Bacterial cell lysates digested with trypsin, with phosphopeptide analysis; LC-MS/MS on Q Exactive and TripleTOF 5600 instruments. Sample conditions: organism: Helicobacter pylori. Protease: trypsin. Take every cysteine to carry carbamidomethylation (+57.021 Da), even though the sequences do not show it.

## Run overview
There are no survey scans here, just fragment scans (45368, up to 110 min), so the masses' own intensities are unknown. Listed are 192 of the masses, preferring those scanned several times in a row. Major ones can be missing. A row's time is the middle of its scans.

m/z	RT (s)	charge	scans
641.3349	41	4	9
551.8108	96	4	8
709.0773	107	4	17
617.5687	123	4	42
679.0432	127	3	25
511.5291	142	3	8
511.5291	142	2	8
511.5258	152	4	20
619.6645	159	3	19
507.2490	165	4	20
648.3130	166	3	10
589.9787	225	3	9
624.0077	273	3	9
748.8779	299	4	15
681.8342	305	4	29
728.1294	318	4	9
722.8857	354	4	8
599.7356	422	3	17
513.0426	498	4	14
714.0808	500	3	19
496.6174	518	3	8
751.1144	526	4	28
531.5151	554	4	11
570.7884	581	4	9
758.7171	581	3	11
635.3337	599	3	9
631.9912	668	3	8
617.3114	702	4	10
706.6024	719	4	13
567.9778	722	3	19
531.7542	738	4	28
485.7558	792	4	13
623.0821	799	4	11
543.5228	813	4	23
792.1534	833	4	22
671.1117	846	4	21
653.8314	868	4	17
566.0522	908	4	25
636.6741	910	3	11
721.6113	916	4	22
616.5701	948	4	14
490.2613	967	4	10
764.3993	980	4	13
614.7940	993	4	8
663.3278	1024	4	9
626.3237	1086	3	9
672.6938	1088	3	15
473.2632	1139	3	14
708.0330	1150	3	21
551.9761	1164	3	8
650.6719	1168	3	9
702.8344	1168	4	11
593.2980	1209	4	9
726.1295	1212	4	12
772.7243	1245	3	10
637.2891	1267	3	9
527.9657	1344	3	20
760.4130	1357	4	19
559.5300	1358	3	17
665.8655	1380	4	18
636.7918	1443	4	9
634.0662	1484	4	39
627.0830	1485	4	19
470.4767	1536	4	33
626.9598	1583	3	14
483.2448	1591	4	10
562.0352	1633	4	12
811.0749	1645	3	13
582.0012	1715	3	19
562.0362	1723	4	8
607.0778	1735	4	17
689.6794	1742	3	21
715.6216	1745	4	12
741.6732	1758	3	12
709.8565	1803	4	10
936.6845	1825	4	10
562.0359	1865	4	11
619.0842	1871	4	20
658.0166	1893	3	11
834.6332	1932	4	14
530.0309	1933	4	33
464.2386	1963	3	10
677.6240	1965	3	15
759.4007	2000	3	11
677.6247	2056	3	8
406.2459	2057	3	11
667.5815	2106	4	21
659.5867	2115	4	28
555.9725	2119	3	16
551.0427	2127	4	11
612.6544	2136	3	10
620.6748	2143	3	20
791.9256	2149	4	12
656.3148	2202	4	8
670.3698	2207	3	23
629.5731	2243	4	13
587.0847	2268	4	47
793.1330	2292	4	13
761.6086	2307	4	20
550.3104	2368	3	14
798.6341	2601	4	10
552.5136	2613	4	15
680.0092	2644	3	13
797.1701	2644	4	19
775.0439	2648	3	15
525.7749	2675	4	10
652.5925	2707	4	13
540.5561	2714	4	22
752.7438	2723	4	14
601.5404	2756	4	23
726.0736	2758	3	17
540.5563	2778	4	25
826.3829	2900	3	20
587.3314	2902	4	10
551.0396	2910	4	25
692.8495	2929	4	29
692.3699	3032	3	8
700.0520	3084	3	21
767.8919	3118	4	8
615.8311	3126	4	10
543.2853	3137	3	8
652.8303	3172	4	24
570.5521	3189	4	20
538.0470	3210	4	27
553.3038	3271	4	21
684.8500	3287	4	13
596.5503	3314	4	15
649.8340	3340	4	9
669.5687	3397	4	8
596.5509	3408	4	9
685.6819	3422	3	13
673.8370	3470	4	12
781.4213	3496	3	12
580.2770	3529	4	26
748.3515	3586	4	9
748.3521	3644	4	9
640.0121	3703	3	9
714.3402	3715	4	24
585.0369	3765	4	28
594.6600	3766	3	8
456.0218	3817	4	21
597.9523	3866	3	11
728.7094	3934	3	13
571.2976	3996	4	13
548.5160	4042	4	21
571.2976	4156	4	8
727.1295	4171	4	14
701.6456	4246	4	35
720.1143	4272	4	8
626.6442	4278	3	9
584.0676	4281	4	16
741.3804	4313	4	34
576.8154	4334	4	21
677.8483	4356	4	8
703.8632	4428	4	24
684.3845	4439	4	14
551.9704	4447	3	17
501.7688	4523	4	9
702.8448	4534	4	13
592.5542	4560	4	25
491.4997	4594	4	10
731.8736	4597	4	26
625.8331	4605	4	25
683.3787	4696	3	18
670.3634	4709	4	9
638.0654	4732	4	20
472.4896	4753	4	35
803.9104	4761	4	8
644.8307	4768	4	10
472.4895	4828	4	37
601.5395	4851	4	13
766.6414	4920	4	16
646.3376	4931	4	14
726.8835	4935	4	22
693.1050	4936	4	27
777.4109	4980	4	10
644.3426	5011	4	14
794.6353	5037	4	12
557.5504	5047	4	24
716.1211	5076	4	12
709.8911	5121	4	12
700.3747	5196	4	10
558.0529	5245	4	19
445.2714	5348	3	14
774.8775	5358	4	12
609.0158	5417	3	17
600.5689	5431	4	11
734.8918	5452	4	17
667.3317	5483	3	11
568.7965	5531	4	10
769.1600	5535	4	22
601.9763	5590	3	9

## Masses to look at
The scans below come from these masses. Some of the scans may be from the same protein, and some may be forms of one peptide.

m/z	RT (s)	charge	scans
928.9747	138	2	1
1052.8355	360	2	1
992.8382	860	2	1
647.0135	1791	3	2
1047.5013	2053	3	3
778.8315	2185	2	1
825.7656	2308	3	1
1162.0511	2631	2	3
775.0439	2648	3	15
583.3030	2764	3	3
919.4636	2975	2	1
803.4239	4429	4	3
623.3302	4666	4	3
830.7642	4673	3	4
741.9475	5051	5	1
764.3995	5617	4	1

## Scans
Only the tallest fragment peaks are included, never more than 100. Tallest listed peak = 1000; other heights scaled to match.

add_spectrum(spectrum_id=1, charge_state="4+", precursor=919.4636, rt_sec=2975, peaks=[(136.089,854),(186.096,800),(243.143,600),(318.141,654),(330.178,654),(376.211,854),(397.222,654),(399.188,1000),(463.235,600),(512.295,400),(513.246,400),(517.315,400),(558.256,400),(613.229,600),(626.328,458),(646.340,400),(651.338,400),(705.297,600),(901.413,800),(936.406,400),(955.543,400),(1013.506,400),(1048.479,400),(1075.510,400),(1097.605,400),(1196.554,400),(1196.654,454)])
Sequence: no reliable match

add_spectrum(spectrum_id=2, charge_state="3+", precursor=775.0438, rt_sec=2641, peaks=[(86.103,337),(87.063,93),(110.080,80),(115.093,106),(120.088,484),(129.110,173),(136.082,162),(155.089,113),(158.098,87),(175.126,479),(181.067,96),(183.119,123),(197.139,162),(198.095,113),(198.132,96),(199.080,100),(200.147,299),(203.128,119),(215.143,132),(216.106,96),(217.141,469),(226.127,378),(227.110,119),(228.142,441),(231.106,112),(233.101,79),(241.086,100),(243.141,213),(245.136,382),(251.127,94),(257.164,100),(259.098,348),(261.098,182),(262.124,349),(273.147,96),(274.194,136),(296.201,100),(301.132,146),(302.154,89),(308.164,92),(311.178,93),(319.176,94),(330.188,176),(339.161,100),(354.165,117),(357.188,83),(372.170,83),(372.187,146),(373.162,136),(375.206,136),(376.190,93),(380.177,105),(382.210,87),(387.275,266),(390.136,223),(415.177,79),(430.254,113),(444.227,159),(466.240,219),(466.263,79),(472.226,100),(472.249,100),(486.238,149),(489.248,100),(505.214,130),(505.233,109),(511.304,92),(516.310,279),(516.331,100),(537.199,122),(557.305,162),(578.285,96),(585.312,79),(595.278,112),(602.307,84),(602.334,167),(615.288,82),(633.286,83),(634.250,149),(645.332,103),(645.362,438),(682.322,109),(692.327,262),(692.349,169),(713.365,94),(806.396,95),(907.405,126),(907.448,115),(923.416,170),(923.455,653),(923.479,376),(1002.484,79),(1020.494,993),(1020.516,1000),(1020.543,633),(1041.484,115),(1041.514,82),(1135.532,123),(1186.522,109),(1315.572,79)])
Sequence: AGVFNIEELNTDPFMEELVR - 0.99
From: Saccharopine dehydrogenase family protein (HG562_07480, A0AAE7PD45)
Peak labels: [(158.10, "y1-NH3+"), (175.13, "y1+"), (200.15, "a3+"), (228.14, "b3+"), (257.16, "y2-NH3+"), (274.19, "y2+"), (357.19, "b4-H2O+"), (375.21, "b4+"), (380.18, "y6-NH3++"), (387.28, "y3+"), (390.14, "internal MEE"), (472.23, "b5-NH3+"), (489.25, "b5+"), (505.21, "internal PFME"), (516.31, "y4+"), (537.20, "internal FMEE"), (585.31, "b6-NH3+"), (602.33, "b6+"), (634.25, "internal PFMEE"), (645.36, "y5+"), (713.37, "b7-H2O+"), (923.46, "y7+"), (1002.48, "y8-H2O+"), (1020.52, "y8+"), (1135.53, "y9+")]

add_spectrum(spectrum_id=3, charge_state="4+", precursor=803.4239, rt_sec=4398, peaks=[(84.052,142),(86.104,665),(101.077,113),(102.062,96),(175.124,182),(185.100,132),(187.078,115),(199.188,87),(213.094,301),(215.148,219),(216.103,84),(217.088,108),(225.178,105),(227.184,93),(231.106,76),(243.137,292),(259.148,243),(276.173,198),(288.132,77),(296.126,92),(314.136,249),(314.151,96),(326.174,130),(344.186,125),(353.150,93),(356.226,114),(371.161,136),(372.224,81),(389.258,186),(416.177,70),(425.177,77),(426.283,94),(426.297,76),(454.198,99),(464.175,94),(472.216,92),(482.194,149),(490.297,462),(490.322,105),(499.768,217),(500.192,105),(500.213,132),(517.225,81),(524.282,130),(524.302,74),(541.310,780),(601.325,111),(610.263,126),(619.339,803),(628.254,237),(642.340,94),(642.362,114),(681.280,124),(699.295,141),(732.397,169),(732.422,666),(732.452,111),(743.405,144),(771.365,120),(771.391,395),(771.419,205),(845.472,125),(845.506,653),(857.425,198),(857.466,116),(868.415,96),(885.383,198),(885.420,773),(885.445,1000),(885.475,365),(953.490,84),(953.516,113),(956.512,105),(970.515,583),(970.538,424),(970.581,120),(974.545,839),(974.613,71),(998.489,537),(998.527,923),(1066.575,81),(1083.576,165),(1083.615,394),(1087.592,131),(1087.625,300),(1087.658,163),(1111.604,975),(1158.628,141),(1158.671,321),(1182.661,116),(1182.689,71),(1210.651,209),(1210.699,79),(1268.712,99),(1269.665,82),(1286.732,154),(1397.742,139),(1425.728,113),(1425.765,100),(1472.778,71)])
Sequence: RLGVDTENLLVSQPDTGEQALEILETITR - 0.99
From: Protein RecA (recA, P42445)
Peak labels: [(175.12, "y1+"), (243.14, "internal LE"), (276.17, "y2+"), (296.13, "internal PDT-H2O"), (314.14, "internal PDT"), (326.17, "internal LET-H2O"), (344.19, "internal LET"), (371.16, "internal PDTG"), (372.22, "y3-NH3+"), (389.26, "y3+"), (416.18, "internal TGEQ"), (426.28, "b4+"), (490.30, "y4+"), (499.77, "b9++"), (500.19, "internal PDTGE"), (524.28, "b5-NH3+"), (541.31, "b5+"), (601.33, "y5-H2O+"), (619.34, "y5+"), (628.25, "internal PDTGEQ"), (642.36, "b6+"), (732.42, "y6+"), (743.41, "a7+"), (771.39, "b7+"), (845.51, "y7+"), (868.42, "b8-NH3+"), (885.45, "b8+"), (970.54, "a9+"), (974.55, "y8+"), (998.53, "b9+"), (1083.62, "a10+"), (1087.63, "y9+"), (1111.60, "b10+"), (1158.67, "y10+"), (1182.69, "a11+"), (1210.70, "b11+"), (1268.71, "y11-H2O+"), (1286.73, "y11+"), (1397.74, "y12-H2O+"), (1425.77, "b13+"), (1472.78, "y13+")]

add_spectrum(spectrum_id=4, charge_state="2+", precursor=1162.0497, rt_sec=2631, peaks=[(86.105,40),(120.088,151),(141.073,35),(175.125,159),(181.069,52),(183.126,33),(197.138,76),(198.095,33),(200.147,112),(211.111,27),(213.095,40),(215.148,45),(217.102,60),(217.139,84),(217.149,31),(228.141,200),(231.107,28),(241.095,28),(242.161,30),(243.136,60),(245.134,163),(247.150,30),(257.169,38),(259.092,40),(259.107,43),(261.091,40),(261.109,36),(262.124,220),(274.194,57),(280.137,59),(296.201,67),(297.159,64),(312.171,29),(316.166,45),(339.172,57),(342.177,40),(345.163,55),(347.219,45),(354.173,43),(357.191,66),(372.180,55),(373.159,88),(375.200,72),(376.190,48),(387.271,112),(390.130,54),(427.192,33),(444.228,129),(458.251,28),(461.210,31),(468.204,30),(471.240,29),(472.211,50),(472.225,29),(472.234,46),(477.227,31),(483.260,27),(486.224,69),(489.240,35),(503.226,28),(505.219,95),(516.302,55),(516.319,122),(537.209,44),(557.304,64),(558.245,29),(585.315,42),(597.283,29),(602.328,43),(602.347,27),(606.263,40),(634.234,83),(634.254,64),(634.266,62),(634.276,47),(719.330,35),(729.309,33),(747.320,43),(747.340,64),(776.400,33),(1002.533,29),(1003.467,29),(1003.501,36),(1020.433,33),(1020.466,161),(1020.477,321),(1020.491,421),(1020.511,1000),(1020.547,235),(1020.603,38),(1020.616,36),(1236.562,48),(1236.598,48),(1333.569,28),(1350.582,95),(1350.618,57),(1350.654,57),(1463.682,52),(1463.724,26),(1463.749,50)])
Same neutral mass as scan 2, in a different charge state and at about the same time. Shared peaks include that scan's b4+, b5+, b6+, y1+, y2+, y3+, y4+ and y8+.
Sequence: AGVFNIEELNTDPFMEELVR - 0.99
From: Saccharopine dehydrogenase family protein (HG562_07480, A0AAE7PD45)
Peak labels: [(175.13, "y1+"), (200.15, "a3+"), (228.14, "b3+"), (257.17, "y2-NH3+"), (274.19, "y2+"), (354.17, "internal IEE-H2O"), (357.19, "b4-H2O+"), (372.18, "internal IEE"), (375.20, "b4+"), (387.27, "y3+"), (390.13, "internal MEE"), (461.21, "internal TDPF"), (471.24, "b5-H2O+"), (472.23, "b5-NH3+"), (486.22, "internal NIEE"), (489.24, "b5+"), (503.23, "internal MEEL"), (505.22, "internal PFME"), (516.32, "y4+"), (537.21, "internal FMEE"), (585.32, "b6-NH3+"), (602.33, "b6+"), (634.25, "internal PFMEE"), (747.34, "internal PFMEEL"), (776.40, "y6+"), (1002.53, "y8-H2O+"), (1003.50, "y8-NH3+"), (1020.51, "y8+"), (1236.60, "y10+"), (1333.57, "y11-NH3+"), (1350.65, "y11+"), (1463.72, "y12+")]

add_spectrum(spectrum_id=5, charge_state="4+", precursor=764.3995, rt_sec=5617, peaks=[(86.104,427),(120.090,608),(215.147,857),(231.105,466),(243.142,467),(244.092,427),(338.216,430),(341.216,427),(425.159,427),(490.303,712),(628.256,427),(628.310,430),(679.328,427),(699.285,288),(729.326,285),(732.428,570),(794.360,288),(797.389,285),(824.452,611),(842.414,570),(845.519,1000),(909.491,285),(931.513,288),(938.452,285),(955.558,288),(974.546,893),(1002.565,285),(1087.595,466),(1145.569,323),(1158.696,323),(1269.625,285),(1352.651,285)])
Relative to scan 3, the neutral mass is about 156.10 Da lighter. Recurring here: scan 3's y4+, y6+, y7+, y8+ and y10+. Shifted by that mass: scan 3's b9+ to 842.41 (b8+ here).
Sequence: LGVDTENLLVSQPDTGEQALEILETITR - 0.90
From: Protein RecA (recA, P42445)
Peak labels: [(341.22, "internal NLL"), (490.30, "y4+"), (628.26, "internal PDTGEQ"), (729.33, "b7+"), (732.43, "y6+"), (842.41, "b8+"), (845.52, "y7+"), (938.45, "b9-NH3+"), (974.55, "y8+"), (1087.60, "y9+"), (1158.70, "y10+"), (1269.63, "b12+")]

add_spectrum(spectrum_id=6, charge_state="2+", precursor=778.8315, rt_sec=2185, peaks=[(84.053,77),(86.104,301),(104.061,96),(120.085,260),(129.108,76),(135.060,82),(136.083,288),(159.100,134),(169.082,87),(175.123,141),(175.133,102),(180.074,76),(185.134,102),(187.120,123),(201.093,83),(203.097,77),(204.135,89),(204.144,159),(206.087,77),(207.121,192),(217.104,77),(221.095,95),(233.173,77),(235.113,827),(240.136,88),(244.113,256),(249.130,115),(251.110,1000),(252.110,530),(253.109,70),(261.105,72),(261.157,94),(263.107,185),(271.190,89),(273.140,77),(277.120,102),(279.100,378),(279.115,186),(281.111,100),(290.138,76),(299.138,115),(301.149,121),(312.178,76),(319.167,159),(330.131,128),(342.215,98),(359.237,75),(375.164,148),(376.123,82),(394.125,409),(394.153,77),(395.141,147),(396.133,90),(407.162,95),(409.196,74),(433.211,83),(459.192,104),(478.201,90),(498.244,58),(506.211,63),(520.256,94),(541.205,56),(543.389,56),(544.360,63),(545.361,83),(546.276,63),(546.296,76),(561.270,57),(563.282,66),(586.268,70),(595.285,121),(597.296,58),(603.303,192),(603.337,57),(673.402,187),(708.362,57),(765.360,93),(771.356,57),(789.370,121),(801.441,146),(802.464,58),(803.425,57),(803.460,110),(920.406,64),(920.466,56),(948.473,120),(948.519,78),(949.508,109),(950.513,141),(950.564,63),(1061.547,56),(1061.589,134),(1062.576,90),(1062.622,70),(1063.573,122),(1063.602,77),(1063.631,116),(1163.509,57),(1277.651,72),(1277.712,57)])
Sequence: DFMGWMWGLNDGK - 0.99
From: Outer membrane protein assembly factor BamA (bamA, O25369)
Peak labels: [(204.14, "y2+"), (235.11, "a2+"), (263.11, "b2+"), (301.15, "y3-H2O+"), (319.17, "y3+"), (376.12, "b3-H2O+"), (394.15, "b3+"), (433.21, "y4+"), (546.30, "y5+"), (586.27, "y6-NH3+"), (603.30, "y6+"), (771.36, "y7-H2O+"), (789.37, "y7+"), (920.41, "y8+"), (1163.51, "y10+")]

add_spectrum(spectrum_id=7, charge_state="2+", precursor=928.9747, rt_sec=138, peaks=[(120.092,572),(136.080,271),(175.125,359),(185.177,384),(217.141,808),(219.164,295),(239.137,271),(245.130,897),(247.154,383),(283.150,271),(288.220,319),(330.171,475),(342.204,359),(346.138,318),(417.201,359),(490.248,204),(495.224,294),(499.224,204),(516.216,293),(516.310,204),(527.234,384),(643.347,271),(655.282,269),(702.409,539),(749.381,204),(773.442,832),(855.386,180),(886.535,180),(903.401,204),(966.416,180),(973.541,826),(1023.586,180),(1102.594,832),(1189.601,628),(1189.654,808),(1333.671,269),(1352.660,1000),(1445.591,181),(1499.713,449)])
Sequence: IFPFYSESLASVEVLR - 0.90
From: Large ribosomal subunit protein bL19 (rplS, P56044)
Peak labels: [(175.13, "y1+"), (342.20, "internal EVL"), (417.20, "internal SESL"), (495.22, "internal PFYS"), (516.31, "y4+"), (702.41, "y6+"), (773.44, "y7+"), (886.54, "y8+"), (973.54, "y9+"), (1102.59, "y10+"), (1189.65, "y11+"), (1352.66, "y12+"), (1499.71, "y13+")]

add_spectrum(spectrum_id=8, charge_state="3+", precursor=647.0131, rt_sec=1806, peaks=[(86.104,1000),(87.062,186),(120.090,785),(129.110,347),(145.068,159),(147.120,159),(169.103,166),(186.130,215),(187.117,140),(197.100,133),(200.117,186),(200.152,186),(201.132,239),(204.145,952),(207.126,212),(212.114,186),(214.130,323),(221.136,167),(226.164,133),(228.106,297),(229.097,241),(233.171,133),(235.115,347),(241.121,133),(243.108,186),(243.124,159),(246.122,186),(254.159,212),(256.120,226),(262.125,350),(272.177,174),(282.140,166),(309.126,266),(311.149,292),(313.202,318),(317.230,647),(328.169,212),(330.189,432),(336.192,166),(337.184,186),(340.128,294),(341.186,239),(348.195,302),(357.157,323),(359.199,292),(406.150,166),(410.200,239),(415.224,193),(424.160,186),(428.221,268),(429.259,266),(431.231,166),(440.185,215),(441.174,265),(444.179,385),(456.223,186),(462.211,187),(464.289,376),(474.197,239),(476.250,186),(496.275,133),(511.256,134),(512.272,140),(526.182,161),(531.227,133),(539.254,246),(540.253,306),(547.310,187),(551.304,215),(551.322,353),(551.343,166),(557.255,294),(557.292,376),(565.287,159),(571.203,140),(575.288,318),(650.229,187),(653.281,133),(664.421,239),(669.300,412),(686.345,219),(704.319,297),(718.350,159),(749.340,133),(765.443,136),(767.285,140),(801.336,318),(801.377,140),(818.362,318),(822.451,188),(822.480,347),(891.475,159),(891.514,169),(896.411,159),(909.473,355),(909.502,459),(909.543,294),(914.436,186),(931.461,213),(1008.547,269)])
Sequence: VNNQTFNLVSGTLSFLGK - 0.99
From: Uncharacterized protein (EC547_03125, A0AB37UZT7)
Peak labels: [(186.13, "a2+"), (197.10, "b2-NH3+"), (317.23, "y3+"), (328.17, "b3+"), (348.20, "internal LSF"), (357.16, "internal NNQ"), (359.20, "internal SGTL"), (428.22, "a4+"), (456.22, "b4+"), (464.29, "y4+"), (476.25, "internal TFNL"), (496.28, "y10-NH3++"), (539.25, "b5-H2O+"), (540.25, "b5-NH3+"), (551.32, "y5+"), (557.26, "b5+"), (664.42, "y6+"), (686.35, "b6-H2O+"), (704.32, "b6+"), (765.44, "y7+"), (801.34, "b7-NH3+"), (818.36, "b7+"), (822.48, "y8+"), (891.48, "y9-H2O+"), (909.50, "y9+"), (914.44, "b8-NH3+"), (931.46, "b8+"), (1008.55, "y10+")]

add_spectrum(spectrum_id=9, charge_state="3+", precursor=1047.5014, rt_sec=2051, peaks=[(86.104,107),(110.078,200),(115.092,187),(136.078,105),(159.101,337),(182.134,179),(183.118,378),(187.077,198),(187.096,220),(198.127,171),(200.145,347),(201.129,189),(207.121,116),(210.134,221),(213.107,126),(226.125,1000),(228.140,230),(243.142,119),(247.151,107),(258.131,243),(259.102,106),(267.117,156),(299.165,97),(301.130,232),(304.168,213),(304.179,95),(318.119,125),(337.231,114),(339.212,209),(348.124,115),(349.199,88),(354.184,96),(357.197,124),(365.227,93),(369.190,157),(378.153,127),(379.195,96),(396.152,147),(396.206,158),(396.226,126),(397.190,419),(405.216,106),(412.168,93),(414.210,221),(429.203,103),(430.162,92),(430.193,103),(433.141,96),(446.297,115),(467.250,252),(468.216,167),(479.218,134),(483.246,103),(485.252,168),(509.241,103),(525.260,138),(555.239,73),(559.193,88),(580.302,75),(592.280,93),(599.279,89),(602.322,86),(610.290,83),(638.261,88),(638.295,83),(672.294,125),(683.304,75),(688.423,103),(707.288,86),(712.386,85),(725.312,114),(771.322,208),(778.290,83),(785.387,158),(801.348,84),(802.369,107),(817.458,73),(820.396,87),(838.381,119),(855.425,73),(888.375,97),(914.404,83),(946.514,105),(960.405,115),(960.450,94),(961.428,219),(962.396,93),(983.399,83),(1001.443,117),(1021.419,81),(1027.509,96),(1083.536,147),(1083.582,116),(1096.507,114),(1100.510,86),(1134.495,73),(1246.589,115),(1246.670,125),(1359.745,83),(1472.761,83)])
Sequence: QVWAYPQIGEMDSYLLYHEELESLVK - 0.90
From: Saccharopine dehydrogenase family protein (HG562_07480, A0AAE7PD45)
Peak labels: [(136.08, "Y immonium"), (200.15, "a2+"), (228.14, "b2+"), (318.12, "internal GEM"), (357.20, "internal VWA"), (396.15, "internal HEE"), (396.21, "b3-H2O+"), (396.23, "internal PQIG"), (397.19, "b3-NH3+"), (414.21, "b3+"), (433.14, "internal GEMD"), (446.30, "y4+"), (467.25, "b4-H2O+"), (468.22, "b4-NH3+"), (479.22, "internal DSYL"), (485.25, "b4+"), (509.24, "internal HEEL"), (688.42, "y6+"), (817.46, "y7+"), (855.43, "b7-H2O+"), (946.51, "y8+"), (1083.58, "y9+"), (1246.67, "y10+"), (1359.75, "y11+"), (1472.76, "y12+")]

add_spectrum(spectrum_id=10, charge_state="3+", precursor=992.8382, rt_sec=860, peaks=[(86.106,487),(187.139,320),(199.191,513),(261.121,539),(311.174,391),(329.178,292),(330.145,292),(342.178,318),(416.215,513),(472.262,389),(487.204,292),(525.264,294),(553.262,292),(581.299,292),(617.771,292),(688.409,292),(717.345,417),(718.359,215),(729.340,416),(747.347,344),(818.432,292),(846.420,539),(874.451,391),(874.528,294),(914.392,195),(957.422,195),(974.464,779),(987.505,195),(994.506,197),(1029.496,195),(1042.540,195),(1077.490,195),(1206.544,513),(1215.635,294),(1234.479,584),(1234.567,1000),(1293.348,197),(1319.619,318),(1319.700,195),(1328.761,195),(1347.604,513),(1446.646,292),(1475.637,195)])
Sequence: IRSDMGSVQMELVTTINNISVTQVNVK - 0.90
From: Flagellin B (flaB, Q07911)
Peak labels: [(311.17, "internal TIN-H2O"), (329.18, "internal TIN"), (342.18, "internal INN"), (416.22, "internal SVTQ"), (472.26, "b4+"), (553.26, "b10++"), (617.77, "b11++"), (688.41, "y6+"), (729.34, "b7-H2O+"), (747.35, "b7+"), (818.43, "a8+"), (846.42, "b8+"), (874.53, "y8+"), (957.42, "b9-NH3+"), (974.46, "b9+"), (1215.64, "y11+"), (1234.57, "b11+"), (1328.76, "y12+"), (1347.60, "b12+")]

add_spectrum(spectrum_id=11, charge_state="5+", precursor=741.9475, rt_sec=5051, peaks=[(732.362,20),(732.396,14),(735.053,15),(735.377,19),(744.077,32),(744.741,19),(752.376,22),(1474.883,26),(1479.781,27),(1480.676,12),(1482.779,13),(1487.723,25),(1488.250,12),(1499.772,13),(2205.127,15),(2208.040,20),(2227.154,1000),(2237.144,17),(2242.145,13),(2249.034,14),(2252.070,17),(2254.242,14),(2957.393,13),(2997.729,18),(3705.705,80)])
Sequence: no peptide assigned

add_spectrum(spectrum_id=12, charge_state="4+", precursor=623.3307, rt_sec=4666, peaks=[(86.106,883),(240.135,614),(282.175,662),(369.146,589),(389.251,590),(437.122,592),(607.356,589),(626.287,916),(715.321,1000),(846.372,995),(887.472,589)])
Sequence: ETYHIAMPLVTLSEQGIAFLEK - 0.60; alternatively something else - 0.40
From: Bifunctional protein HldE (hldE, O25529), if the peptide is right
Peak labels: [(389.25, "y3+"), (607.36, "y5+"), (626.29, "b5-H2O+"), (715.32, "b6+"), (846.37, "b7+"), (887.47, "y8-H2O+")]

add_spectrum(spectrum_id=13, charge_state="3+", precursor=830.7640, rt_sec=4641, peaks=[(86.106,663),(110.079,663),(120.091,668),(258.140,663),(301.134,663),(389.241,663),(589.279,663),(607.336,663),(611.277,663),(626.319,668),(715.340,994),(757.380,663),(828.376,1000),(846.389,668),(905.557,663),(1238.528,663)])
Sequence: ETYHIAMPLVTLSEQGIAFLEK - 0.60; alternatively something else - 0.40
From: Bifunctional protein HldE (hldE, O25529), if the peptide is right
Peak labels: [(258.14, "y2-H2O+"), (301.13, "internal YH"), (389.24, "y3+"), (607.34, "y5+"), (715.34, "b6+"), (828.38, "b7-H2O+"), (846.39, "b7+")]

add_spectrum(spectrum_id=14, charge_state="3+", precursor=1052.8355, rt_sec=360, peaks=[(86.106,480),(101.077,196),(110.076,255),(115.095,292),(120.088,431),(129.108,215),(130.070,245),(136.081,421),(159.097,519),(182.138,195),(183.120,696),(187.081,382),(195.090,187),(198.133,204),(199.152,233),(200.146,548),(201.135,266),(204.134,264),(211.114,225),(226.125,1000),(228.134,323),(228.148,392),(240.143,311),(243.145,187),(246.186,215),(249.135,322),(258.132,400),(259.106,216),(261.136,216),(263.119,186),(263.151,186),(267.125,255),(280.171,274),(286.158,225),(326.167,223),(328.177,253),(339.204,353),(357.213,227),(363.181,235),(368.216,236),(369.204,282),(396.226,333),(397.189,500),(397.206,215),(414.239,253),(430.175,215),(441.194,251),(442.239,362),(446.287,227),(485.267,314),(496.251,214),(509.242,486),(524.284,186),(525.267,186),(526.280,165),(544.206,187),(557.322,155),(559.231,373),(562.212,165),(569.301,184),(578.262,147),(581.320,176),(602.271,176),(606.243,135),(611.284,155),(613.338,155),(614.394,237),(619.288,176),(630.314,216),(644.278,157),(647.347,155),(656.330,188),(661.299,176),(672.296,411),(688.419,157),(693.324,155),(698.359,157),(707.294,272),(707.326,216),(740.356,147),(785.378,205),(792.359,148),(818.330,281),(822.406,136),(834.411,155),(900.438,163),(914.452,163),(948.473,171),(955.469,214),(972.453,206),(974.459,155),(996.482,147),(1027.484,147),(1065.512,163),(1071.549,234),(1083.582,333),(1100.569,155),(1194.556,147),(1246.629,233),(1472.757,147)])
Against scan 9, the neutral mass is about 16.00 Da heavier. Shared peaks include that scan's b2+, y4+, y6+, y9+ and y12+.
Sequence: QVWAYPQIGEM[+15.9949]DSYLLYHEELESLVK - 0.90
From: Saccharopine dehydrogenase family protein (HG562_07480, A0AAE7PD45)
Peak labels: [(200.15, "a2+"), (211.11, "b2-NH3+"), (228.13, "b2+"), (246.19, "y2+"), (397.19, "b3-NH3+"), (446.29, "y4+"), (485.27, "b4+"), (557.32, "y5-H2O+"), (630.31, "b5-H2O+"), (688.42, "y6+"), (1083.58, "y9+"), (1246.63, "y10+"), (1472.76, "y12+")]

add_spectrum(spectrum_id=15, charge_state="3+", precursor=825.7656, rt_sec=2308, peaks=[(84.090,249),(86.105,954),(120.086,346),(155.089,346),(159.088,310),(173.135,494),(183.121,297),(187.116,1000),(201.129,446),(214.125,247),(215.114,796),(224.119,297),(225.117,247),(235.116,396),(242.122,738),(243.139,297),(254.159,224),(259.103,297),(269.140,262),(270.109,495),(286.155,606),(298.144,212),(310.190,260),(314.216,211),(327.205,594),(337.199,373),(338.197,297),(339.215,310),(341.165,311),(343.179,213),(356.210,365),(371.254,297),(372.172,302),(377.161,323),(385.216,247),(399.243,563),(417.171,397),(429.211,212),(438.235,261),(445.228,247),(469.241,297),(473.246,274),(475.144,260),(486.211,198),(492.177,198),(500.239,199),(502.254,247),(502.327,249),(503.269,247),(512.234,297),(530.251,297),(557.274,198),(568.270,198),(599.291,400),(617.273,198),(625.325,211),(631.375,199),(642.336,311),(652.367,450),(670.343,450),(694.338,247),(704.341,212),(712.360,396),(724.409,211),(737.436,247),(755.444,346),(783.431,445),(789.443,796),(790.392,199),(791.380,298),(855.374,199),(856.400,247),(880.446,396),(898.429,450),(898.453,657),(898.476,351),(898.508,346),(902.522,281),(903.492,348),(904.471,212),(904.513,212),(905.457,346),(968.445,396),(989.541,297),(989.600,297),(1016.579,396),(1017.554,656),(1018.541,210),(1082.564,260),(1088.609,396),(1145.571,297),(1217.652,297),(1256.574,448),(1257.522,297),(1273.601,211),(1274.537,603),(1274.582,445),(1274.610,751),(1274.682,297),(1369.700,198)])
Sequence: ERLPSSIDFNDLVSIGTEELIK - 0.99
From: RNA polymerase sigma factor FliA (HK440_02960, A0AAE7ANX7)
Peak labels: [(286.16, "b2+"), (371.25, "a3+"), (372.17, "internal EEL"), (385.22, "internal LPSS"), (399.24, "b3+"), (492.18, "internal DFND"), (500.24, "internal PSSID"), (502.33, "y4+"), (631.38, "y5+"), (652.37, "b6-H2O+"), (670.34, "b6+"), (694.34, "b12++"), (755.44, "a7+"), (783.43, "b7+"), (789.44, "y7+"), (880.45, "b8-H2O+"), (898.45, "b8+"), (902.52, "y8+"), (903.49, "y16++"), (989.54, "y9+"), (1088.61, "y10+"), (1256.57, "b11-H2O+"), (1274.61, "b11+"), (1369.70, "b12-H2O+")]

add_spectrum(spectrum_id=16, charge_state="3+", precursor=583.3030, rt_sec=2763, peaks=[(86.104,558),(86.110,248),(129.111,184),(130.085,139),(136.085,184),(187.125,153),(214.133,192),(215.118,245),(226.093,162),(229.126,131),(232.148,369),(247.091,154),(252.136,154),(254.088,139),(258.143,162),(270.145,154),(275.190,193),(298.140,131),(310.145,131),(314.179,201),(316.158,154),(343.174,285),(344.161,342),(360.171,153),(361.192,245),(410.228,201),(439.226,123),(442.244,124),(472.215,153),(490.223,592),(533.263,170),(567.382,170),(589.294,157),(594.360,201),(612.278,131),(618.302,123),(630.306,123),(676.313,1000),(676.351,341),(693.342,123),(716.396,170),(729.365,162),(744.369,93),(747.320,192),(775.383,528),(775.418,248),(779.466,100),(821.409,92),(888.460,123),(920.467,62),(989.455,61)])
Sequence: VNSSLMDLLVSVEEGR - 0.99
From: Outer membrane protein assembly factor BamA (bamA, O25369)
Peak labels: [(129.11, "R immonium"), (215.12, "y2-NH3+"), (232.15, "y2+"), (343.17, "y3-H2O+"), (344.16, "y3-NH3+"), (361.19, "y3+"), (472.22, "y4-H2O+"), (490.22, "y4+"), (589.29, "y5+"), (676.31, "y6+"), (747.32, "b7+"), (775.38, "y7+"), (888.46, "y8+")]

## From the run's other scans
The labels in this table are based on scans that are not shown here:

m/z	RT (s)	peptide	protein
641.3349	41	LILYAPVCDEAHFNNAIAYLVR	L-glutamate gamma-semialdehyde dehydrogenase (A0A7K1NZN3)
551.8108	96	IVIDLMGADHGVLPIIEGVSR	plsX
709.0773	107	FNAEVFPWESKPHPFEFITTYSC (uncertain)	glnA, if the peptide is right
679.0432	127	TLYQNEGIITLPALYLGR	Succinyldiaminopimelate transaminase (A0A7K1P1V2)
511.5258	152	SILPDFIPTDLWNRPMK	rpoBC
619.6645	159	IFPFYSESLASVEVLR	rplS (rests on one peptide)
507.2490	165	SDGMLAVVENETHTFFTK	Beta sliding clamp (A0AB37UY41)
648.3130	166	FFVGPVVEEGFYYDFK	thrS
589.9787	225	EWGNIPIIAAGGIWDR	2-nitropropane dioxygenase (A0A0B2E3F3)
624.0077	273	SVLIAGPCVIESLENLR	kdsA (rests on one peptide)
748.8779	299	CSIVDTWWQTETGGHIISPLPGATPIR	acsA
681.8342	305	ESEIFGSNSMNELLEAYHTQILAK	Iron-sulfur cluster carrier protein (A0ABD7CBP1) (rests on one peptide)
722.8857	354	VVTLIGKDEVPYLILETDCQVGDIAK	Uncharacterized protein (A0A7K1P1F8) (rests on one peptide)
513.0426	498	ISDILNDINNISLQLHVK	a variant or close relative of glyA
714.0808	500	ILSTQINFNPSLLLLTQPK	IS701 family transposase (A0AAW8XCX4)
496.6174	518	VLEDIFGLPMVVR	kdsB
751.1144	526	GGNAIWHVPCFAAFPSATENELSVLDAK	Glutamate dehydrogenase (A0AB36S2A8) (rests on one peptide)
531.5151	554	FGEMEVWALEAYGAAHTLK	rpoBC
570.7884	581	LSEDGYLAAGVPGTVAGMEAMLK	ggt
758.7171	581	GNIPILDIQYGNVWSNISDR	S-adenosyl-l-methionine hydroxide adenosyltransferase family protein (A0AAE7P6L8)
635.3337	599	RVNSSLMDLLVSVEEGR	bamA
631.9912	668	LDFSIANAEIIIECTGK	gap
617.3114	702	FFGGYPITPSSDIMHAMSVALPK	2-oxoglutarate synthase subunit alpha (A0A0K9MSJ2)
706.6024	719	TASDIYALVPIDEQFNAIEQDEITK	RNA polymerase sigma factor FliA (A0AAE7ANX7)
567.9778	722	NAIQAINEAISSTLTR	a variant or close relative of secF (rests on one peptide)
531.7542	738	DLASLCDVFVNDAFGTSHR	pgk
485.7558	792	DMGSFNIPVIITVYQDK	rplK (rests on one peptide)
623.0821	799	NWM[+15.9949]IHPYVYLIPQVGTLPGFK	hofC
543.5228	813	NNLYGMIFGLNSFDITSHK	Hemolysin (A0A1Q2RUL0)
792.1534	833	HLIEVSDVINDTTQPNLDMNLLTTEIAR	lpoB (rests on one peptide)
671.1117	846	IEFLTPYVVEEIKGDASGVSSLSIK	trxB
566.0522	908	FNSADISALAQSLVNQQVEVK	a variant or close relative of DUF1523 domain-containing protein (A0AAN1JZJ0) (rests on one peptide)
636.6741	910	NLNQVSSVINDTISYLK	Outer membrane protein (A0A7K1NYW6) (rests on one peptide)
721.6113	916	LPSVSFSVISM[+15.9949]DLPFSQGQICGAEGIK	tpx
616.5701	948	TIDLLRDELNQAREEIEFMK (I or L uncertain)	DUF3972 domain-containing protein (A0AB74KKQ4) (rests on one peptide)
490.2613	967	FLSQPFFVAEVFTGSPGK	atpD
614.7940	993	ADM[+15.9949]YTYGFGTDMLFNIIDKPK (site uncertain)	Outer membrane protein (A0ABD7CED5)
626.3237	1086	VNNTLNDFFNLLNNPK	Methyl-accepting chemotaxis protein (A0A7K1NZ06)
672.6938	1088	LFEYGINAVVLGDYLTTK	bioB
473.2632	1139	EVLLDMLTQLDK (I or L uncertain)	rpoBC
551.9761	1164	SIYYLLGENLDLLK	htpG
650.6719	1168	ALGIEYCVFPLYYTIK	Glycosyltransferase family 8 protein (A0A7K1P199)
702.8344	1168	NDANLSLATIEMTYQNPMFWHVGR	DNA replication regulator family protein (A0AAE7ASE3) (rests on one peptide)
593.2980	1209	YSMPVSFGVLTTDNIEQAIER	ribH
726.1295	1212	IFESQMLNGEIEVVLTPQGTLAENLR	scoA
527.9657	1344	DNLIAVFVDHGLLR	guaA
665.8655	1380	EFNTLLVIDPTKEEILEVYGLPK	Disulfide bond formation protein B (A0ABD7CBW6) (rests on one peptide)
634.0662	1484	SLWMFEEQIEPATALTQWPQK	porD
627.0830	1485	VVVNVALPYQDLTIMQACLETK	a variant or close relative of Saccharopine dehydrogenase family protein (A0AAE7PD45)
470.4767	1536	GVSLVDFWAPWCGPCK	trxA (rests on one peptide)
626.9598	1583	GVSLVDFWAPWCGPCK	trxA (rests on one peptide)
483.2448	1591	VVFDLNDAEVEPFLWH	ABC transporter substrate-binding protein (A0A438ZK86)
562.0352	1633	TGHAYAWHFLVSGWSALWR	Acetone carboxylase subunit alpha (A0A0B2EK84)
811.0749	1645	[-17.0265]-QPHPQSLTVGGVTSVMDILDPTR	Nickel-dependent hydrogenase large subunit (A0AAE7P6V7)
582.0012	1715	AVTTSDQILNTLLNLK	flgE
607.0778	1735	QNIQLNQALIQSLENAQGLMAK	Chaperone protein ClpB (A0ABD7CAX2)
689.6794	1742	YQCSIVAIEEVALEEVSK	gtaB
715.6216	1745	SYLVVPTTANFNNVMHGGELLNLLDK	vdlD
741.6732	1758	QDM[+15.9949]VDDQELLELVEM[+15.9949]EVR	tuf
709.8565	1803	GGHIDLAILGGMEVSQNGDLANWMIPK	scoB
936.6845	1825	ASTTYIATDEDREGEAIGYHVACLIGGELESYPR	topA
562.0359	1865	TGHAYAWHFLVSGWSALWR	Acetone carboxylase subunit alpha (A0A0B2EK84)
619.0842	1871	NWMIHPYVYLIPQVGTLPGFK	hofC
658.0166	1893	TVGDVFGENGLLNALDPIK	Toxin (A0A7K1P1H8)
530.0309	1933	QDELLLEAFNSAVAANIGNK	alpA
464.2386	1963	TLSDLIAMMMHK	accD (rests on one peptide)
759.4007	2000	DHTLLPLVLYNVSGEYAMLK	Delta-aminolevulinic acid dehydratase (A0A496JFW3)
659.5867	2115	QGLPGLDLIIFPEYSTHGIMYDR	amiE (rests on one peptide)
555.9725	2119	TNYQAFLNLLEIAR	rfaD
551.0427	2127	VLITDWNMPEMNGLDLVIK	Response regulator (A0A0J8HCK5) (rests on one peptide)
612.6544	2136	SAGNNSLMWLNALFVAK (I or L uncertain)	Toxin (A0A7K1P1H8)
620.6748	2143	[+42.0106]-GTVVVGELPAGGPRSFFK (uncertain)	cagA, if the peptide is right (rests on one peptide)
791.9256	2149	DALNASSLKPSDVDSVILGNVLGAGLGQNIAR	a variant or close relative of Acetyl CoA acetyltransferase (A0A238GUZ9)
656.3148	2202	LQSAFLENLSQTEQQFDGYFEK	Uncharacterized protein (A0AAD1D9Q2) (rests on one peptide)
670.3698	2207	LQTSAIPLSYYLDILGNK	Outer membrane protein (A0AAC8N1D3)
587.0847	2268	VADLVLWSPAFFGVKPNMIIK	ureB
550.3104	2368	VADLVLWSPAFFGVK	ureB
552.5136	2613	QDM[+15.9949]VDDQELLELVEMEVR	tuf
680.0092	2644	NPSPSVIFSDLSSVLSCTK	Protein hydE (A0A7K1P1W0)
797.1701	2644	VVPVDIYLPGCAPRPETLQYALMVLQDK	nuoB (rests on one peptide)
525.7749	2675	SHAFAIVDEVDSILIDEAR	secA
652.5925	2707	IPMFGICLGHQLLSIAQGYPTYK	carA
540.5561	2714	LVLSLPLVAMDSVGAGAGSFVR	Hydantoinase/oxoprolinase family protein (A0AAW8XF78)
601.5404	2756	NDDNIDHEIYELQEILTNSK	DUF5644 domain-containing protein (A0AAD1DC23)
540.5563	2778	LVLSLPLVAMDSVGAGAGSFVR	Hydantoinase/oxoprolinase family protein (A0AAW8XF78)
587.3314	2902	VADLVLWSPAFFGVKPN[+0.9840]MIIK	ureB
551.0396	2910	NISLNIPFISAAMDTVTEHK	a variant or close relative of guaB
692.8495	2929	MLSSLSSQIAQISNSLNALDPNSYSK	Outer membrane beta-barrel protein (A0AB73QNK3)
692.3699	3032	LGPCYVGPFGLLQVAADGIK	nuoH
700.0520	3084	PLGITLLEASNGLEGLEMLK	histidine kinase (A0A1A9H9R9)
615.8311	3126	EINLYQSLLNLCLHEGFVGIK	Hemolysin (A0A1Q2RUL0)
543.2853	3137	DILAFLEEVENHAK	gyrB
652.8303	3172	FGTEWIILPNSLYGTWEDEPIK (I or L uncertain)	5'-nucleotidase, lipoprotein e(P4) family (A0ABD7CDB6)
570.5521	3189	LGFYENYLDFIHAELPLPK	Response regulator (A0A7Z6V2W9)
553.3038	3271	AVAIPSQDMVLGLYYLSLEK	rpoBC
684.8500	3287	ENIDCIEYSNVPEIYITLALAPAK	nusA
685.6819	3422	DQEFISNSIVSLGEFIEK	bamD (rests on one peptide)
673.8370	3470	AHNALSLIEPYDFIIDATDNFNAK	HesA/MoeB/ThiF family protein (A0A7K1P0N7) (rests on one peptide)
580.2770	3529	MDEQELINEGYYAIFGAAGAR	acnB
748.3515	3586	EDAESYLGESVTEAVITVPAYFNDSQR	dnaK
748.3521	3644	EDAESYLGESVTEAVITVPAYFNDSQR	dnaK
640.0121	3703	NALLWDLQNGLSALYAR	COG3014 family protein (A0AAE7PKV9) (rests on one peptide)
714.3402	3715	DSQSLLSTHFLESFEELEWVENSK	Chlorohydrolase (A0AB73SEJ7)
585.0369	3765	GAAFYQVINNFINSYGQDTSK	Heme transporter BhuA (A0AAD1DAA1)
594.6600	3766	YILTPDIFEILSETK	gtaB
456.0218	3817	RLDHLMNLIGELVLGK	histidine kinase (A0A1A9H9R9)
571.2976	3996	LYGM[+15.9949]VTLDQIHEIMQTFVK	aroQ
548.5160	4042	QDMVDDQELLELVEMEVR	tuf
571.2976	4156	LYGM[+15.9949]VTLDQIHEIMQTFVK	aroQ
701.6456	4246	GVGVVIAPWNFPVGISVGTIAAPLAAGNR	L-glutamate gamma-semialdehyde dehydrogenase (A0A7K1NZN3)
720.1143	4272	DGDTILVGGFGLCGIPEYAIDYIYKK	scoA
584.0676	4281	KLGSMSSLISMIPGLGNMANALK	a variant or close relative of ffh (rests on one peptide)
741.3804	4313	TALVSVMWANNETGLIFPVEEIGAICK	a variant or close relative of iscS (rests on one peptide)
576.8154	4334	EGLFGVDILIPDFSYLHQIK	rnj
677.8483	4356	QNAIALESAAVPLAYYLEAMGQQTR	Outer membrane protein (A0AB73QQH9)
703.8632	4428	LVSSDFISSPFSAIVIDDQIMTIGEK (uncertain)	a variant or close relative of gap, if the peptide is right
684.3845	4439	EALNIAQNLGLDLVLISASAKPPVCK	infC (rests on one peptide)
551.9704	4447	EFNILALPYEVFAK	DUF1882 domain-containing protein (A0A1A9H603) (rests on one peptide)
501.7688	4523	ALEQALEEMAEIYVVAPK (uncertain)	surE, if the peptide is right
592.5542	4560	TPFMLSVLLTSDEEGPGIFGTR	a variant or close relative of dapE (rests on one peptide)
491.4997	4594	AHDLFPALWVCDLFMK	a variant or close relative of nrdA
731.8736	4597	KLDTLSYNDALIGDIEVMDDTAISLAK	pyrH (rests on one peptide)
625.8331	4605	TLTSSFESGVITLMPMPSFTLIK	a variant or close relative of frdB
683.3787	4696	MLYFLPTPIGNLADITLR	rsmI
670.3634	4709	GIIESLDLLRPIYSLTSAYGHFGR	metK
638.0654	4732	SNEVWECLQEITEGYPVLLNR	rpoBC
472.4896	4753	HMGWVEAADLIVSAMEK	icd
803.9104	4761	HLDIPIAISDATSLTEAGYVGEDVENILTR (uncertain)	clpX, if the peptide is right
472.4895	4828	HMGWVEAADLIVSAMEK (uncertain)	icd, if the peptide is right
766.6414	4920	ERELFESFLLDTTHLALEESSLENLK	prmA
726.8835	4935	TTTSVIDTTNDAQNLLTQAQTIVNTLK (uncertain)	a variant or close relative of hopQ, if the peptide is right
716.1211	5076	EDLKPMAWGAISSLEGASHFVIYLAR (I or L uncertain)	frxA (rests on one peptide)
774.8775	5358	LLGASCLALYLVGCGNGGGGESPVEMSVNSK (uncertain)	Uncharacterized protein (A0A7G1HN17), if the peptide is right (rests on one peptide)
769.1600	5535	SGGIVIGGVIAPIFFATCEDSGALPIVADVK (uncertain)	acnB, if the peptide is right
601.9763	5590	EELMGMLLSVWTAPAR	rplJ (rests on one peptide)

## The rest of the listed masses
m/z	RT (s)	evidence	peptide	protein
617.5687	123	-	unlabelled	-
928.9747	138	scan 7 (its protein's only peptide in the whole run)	IFPFYSESLASVEVLR	rplS (rests on one peptide)
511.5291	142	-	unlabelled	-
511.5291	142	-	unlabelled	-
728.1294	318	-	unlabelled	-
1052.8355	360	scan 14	QVWAYPQIGEM[+15.9949]DSYLLYHEELESLVK	Saccharopine dehydrogenase family protein (A0AAE7PD45)
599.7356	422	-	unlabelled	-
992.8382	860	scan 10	IRSDMGSVQMELVTTINNISVTQVNVK	flaB
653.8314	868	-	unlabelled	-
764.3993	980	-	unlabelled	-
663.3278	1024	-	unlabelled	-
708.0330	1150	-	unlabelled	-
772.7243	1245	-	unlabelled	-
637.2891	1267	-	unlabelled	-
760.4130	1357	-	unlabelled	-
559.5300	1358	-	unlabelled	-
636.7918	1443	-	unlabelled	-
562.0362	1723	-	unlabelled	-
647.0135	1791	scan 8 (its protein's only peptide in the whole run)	VNNQTFNLVSGTLSFLGK	Uncharacterized protein (A0AB37UZT7) (rests on one peptide)
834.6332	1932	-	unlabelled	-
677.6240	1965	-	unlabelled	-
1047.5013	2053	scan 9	QVWAYPQIGEMDSYLLYHEELESLVK	Saccharopine dehydrogenase family protein (A0AAE7PD45)
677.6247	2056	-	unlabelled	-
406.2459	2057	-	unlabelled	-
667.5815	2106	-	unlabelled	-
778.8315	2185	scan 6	DFMGWMWGLNDGK	bamA
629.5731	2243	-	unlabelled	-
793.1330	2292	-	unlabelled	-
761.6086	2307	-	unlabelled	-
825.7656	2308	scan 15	ERLPSSIDFNDLVSIGTEELIK	RNA polymerase sigma factor FliA (A0AAE7ANX7)
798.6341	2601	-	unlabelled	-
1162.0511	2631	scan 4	AGVFNIEELNTDPFMEELVR	Saccharopine dehydrogenase family protein (A0AAE7PD45)
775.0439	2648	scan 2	AGVFNIEELNTDPFMEELVR	Saccharopine dehydrogenase family protein (A0AAE7PD45)
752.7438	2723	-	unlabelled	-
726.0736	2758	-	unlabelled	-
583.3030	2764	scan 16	VNSSLMDLLVSVEEGR	bamA
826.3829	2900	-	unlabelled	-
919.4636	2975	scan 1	unlabelled	-
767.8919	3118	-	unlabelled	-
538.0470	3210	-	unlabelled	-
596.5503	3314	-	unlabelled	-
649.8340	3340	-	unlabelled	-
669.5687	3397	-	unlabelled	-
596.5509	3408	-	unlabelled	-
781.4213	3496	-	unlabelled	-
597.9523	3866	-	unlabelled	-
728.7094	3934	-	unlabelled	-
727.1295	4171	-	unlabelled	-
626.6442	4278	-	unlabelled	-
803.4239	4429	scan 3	RLGVDTENLLVSQPDTGEQALEILETITR	recA
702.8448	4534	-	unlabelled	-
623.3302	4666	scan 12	ETYHIAMPLVTLSEQGIAFLEK (uncertain)	hldE, if the peptide is right
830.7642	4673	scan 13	ETYHIAMPLVTLSEQGIAFLEK (uncertain)	hldE, if the peptide is right
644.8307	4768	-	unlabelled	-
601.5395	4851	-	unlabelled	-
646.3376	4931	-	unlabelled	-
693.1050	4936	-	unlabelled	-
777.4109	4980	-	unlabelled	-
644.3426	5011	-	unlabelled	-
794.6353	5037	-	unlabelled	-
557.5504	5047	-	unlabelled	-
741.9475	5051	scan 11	unlabelled	-
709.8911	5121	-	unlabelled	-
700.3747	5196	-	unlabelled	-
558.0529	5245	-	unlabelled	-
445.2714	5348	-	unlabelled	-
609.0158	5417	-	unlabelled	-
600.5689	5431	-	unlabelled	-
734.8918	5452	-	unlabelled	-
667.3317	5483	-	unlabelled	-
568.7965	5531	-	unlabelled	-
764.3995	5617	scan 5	LGVDTENLLVSQPDTGEQALEILETITR	recA

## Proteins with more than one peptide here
- Scans 2, 4, 9 and 14: 2 peptides of Saccharopine dehydrogenase family protein (HG562_07480, A0AAE7PD45). These scans cover residues 214-239 and 370-389 of its 399 residues.
- Scans 3 and 5: 2 peptides of Protein RecA (recA, P42445). These scans cover residues 107-135 of its 347 residues.
- Scans 6 and 16: 2 peptides of Outer membrane protein assembly factor BamA (bamA, O25369). These scans cover residues 247-259 and 452-467 of its 916 residues.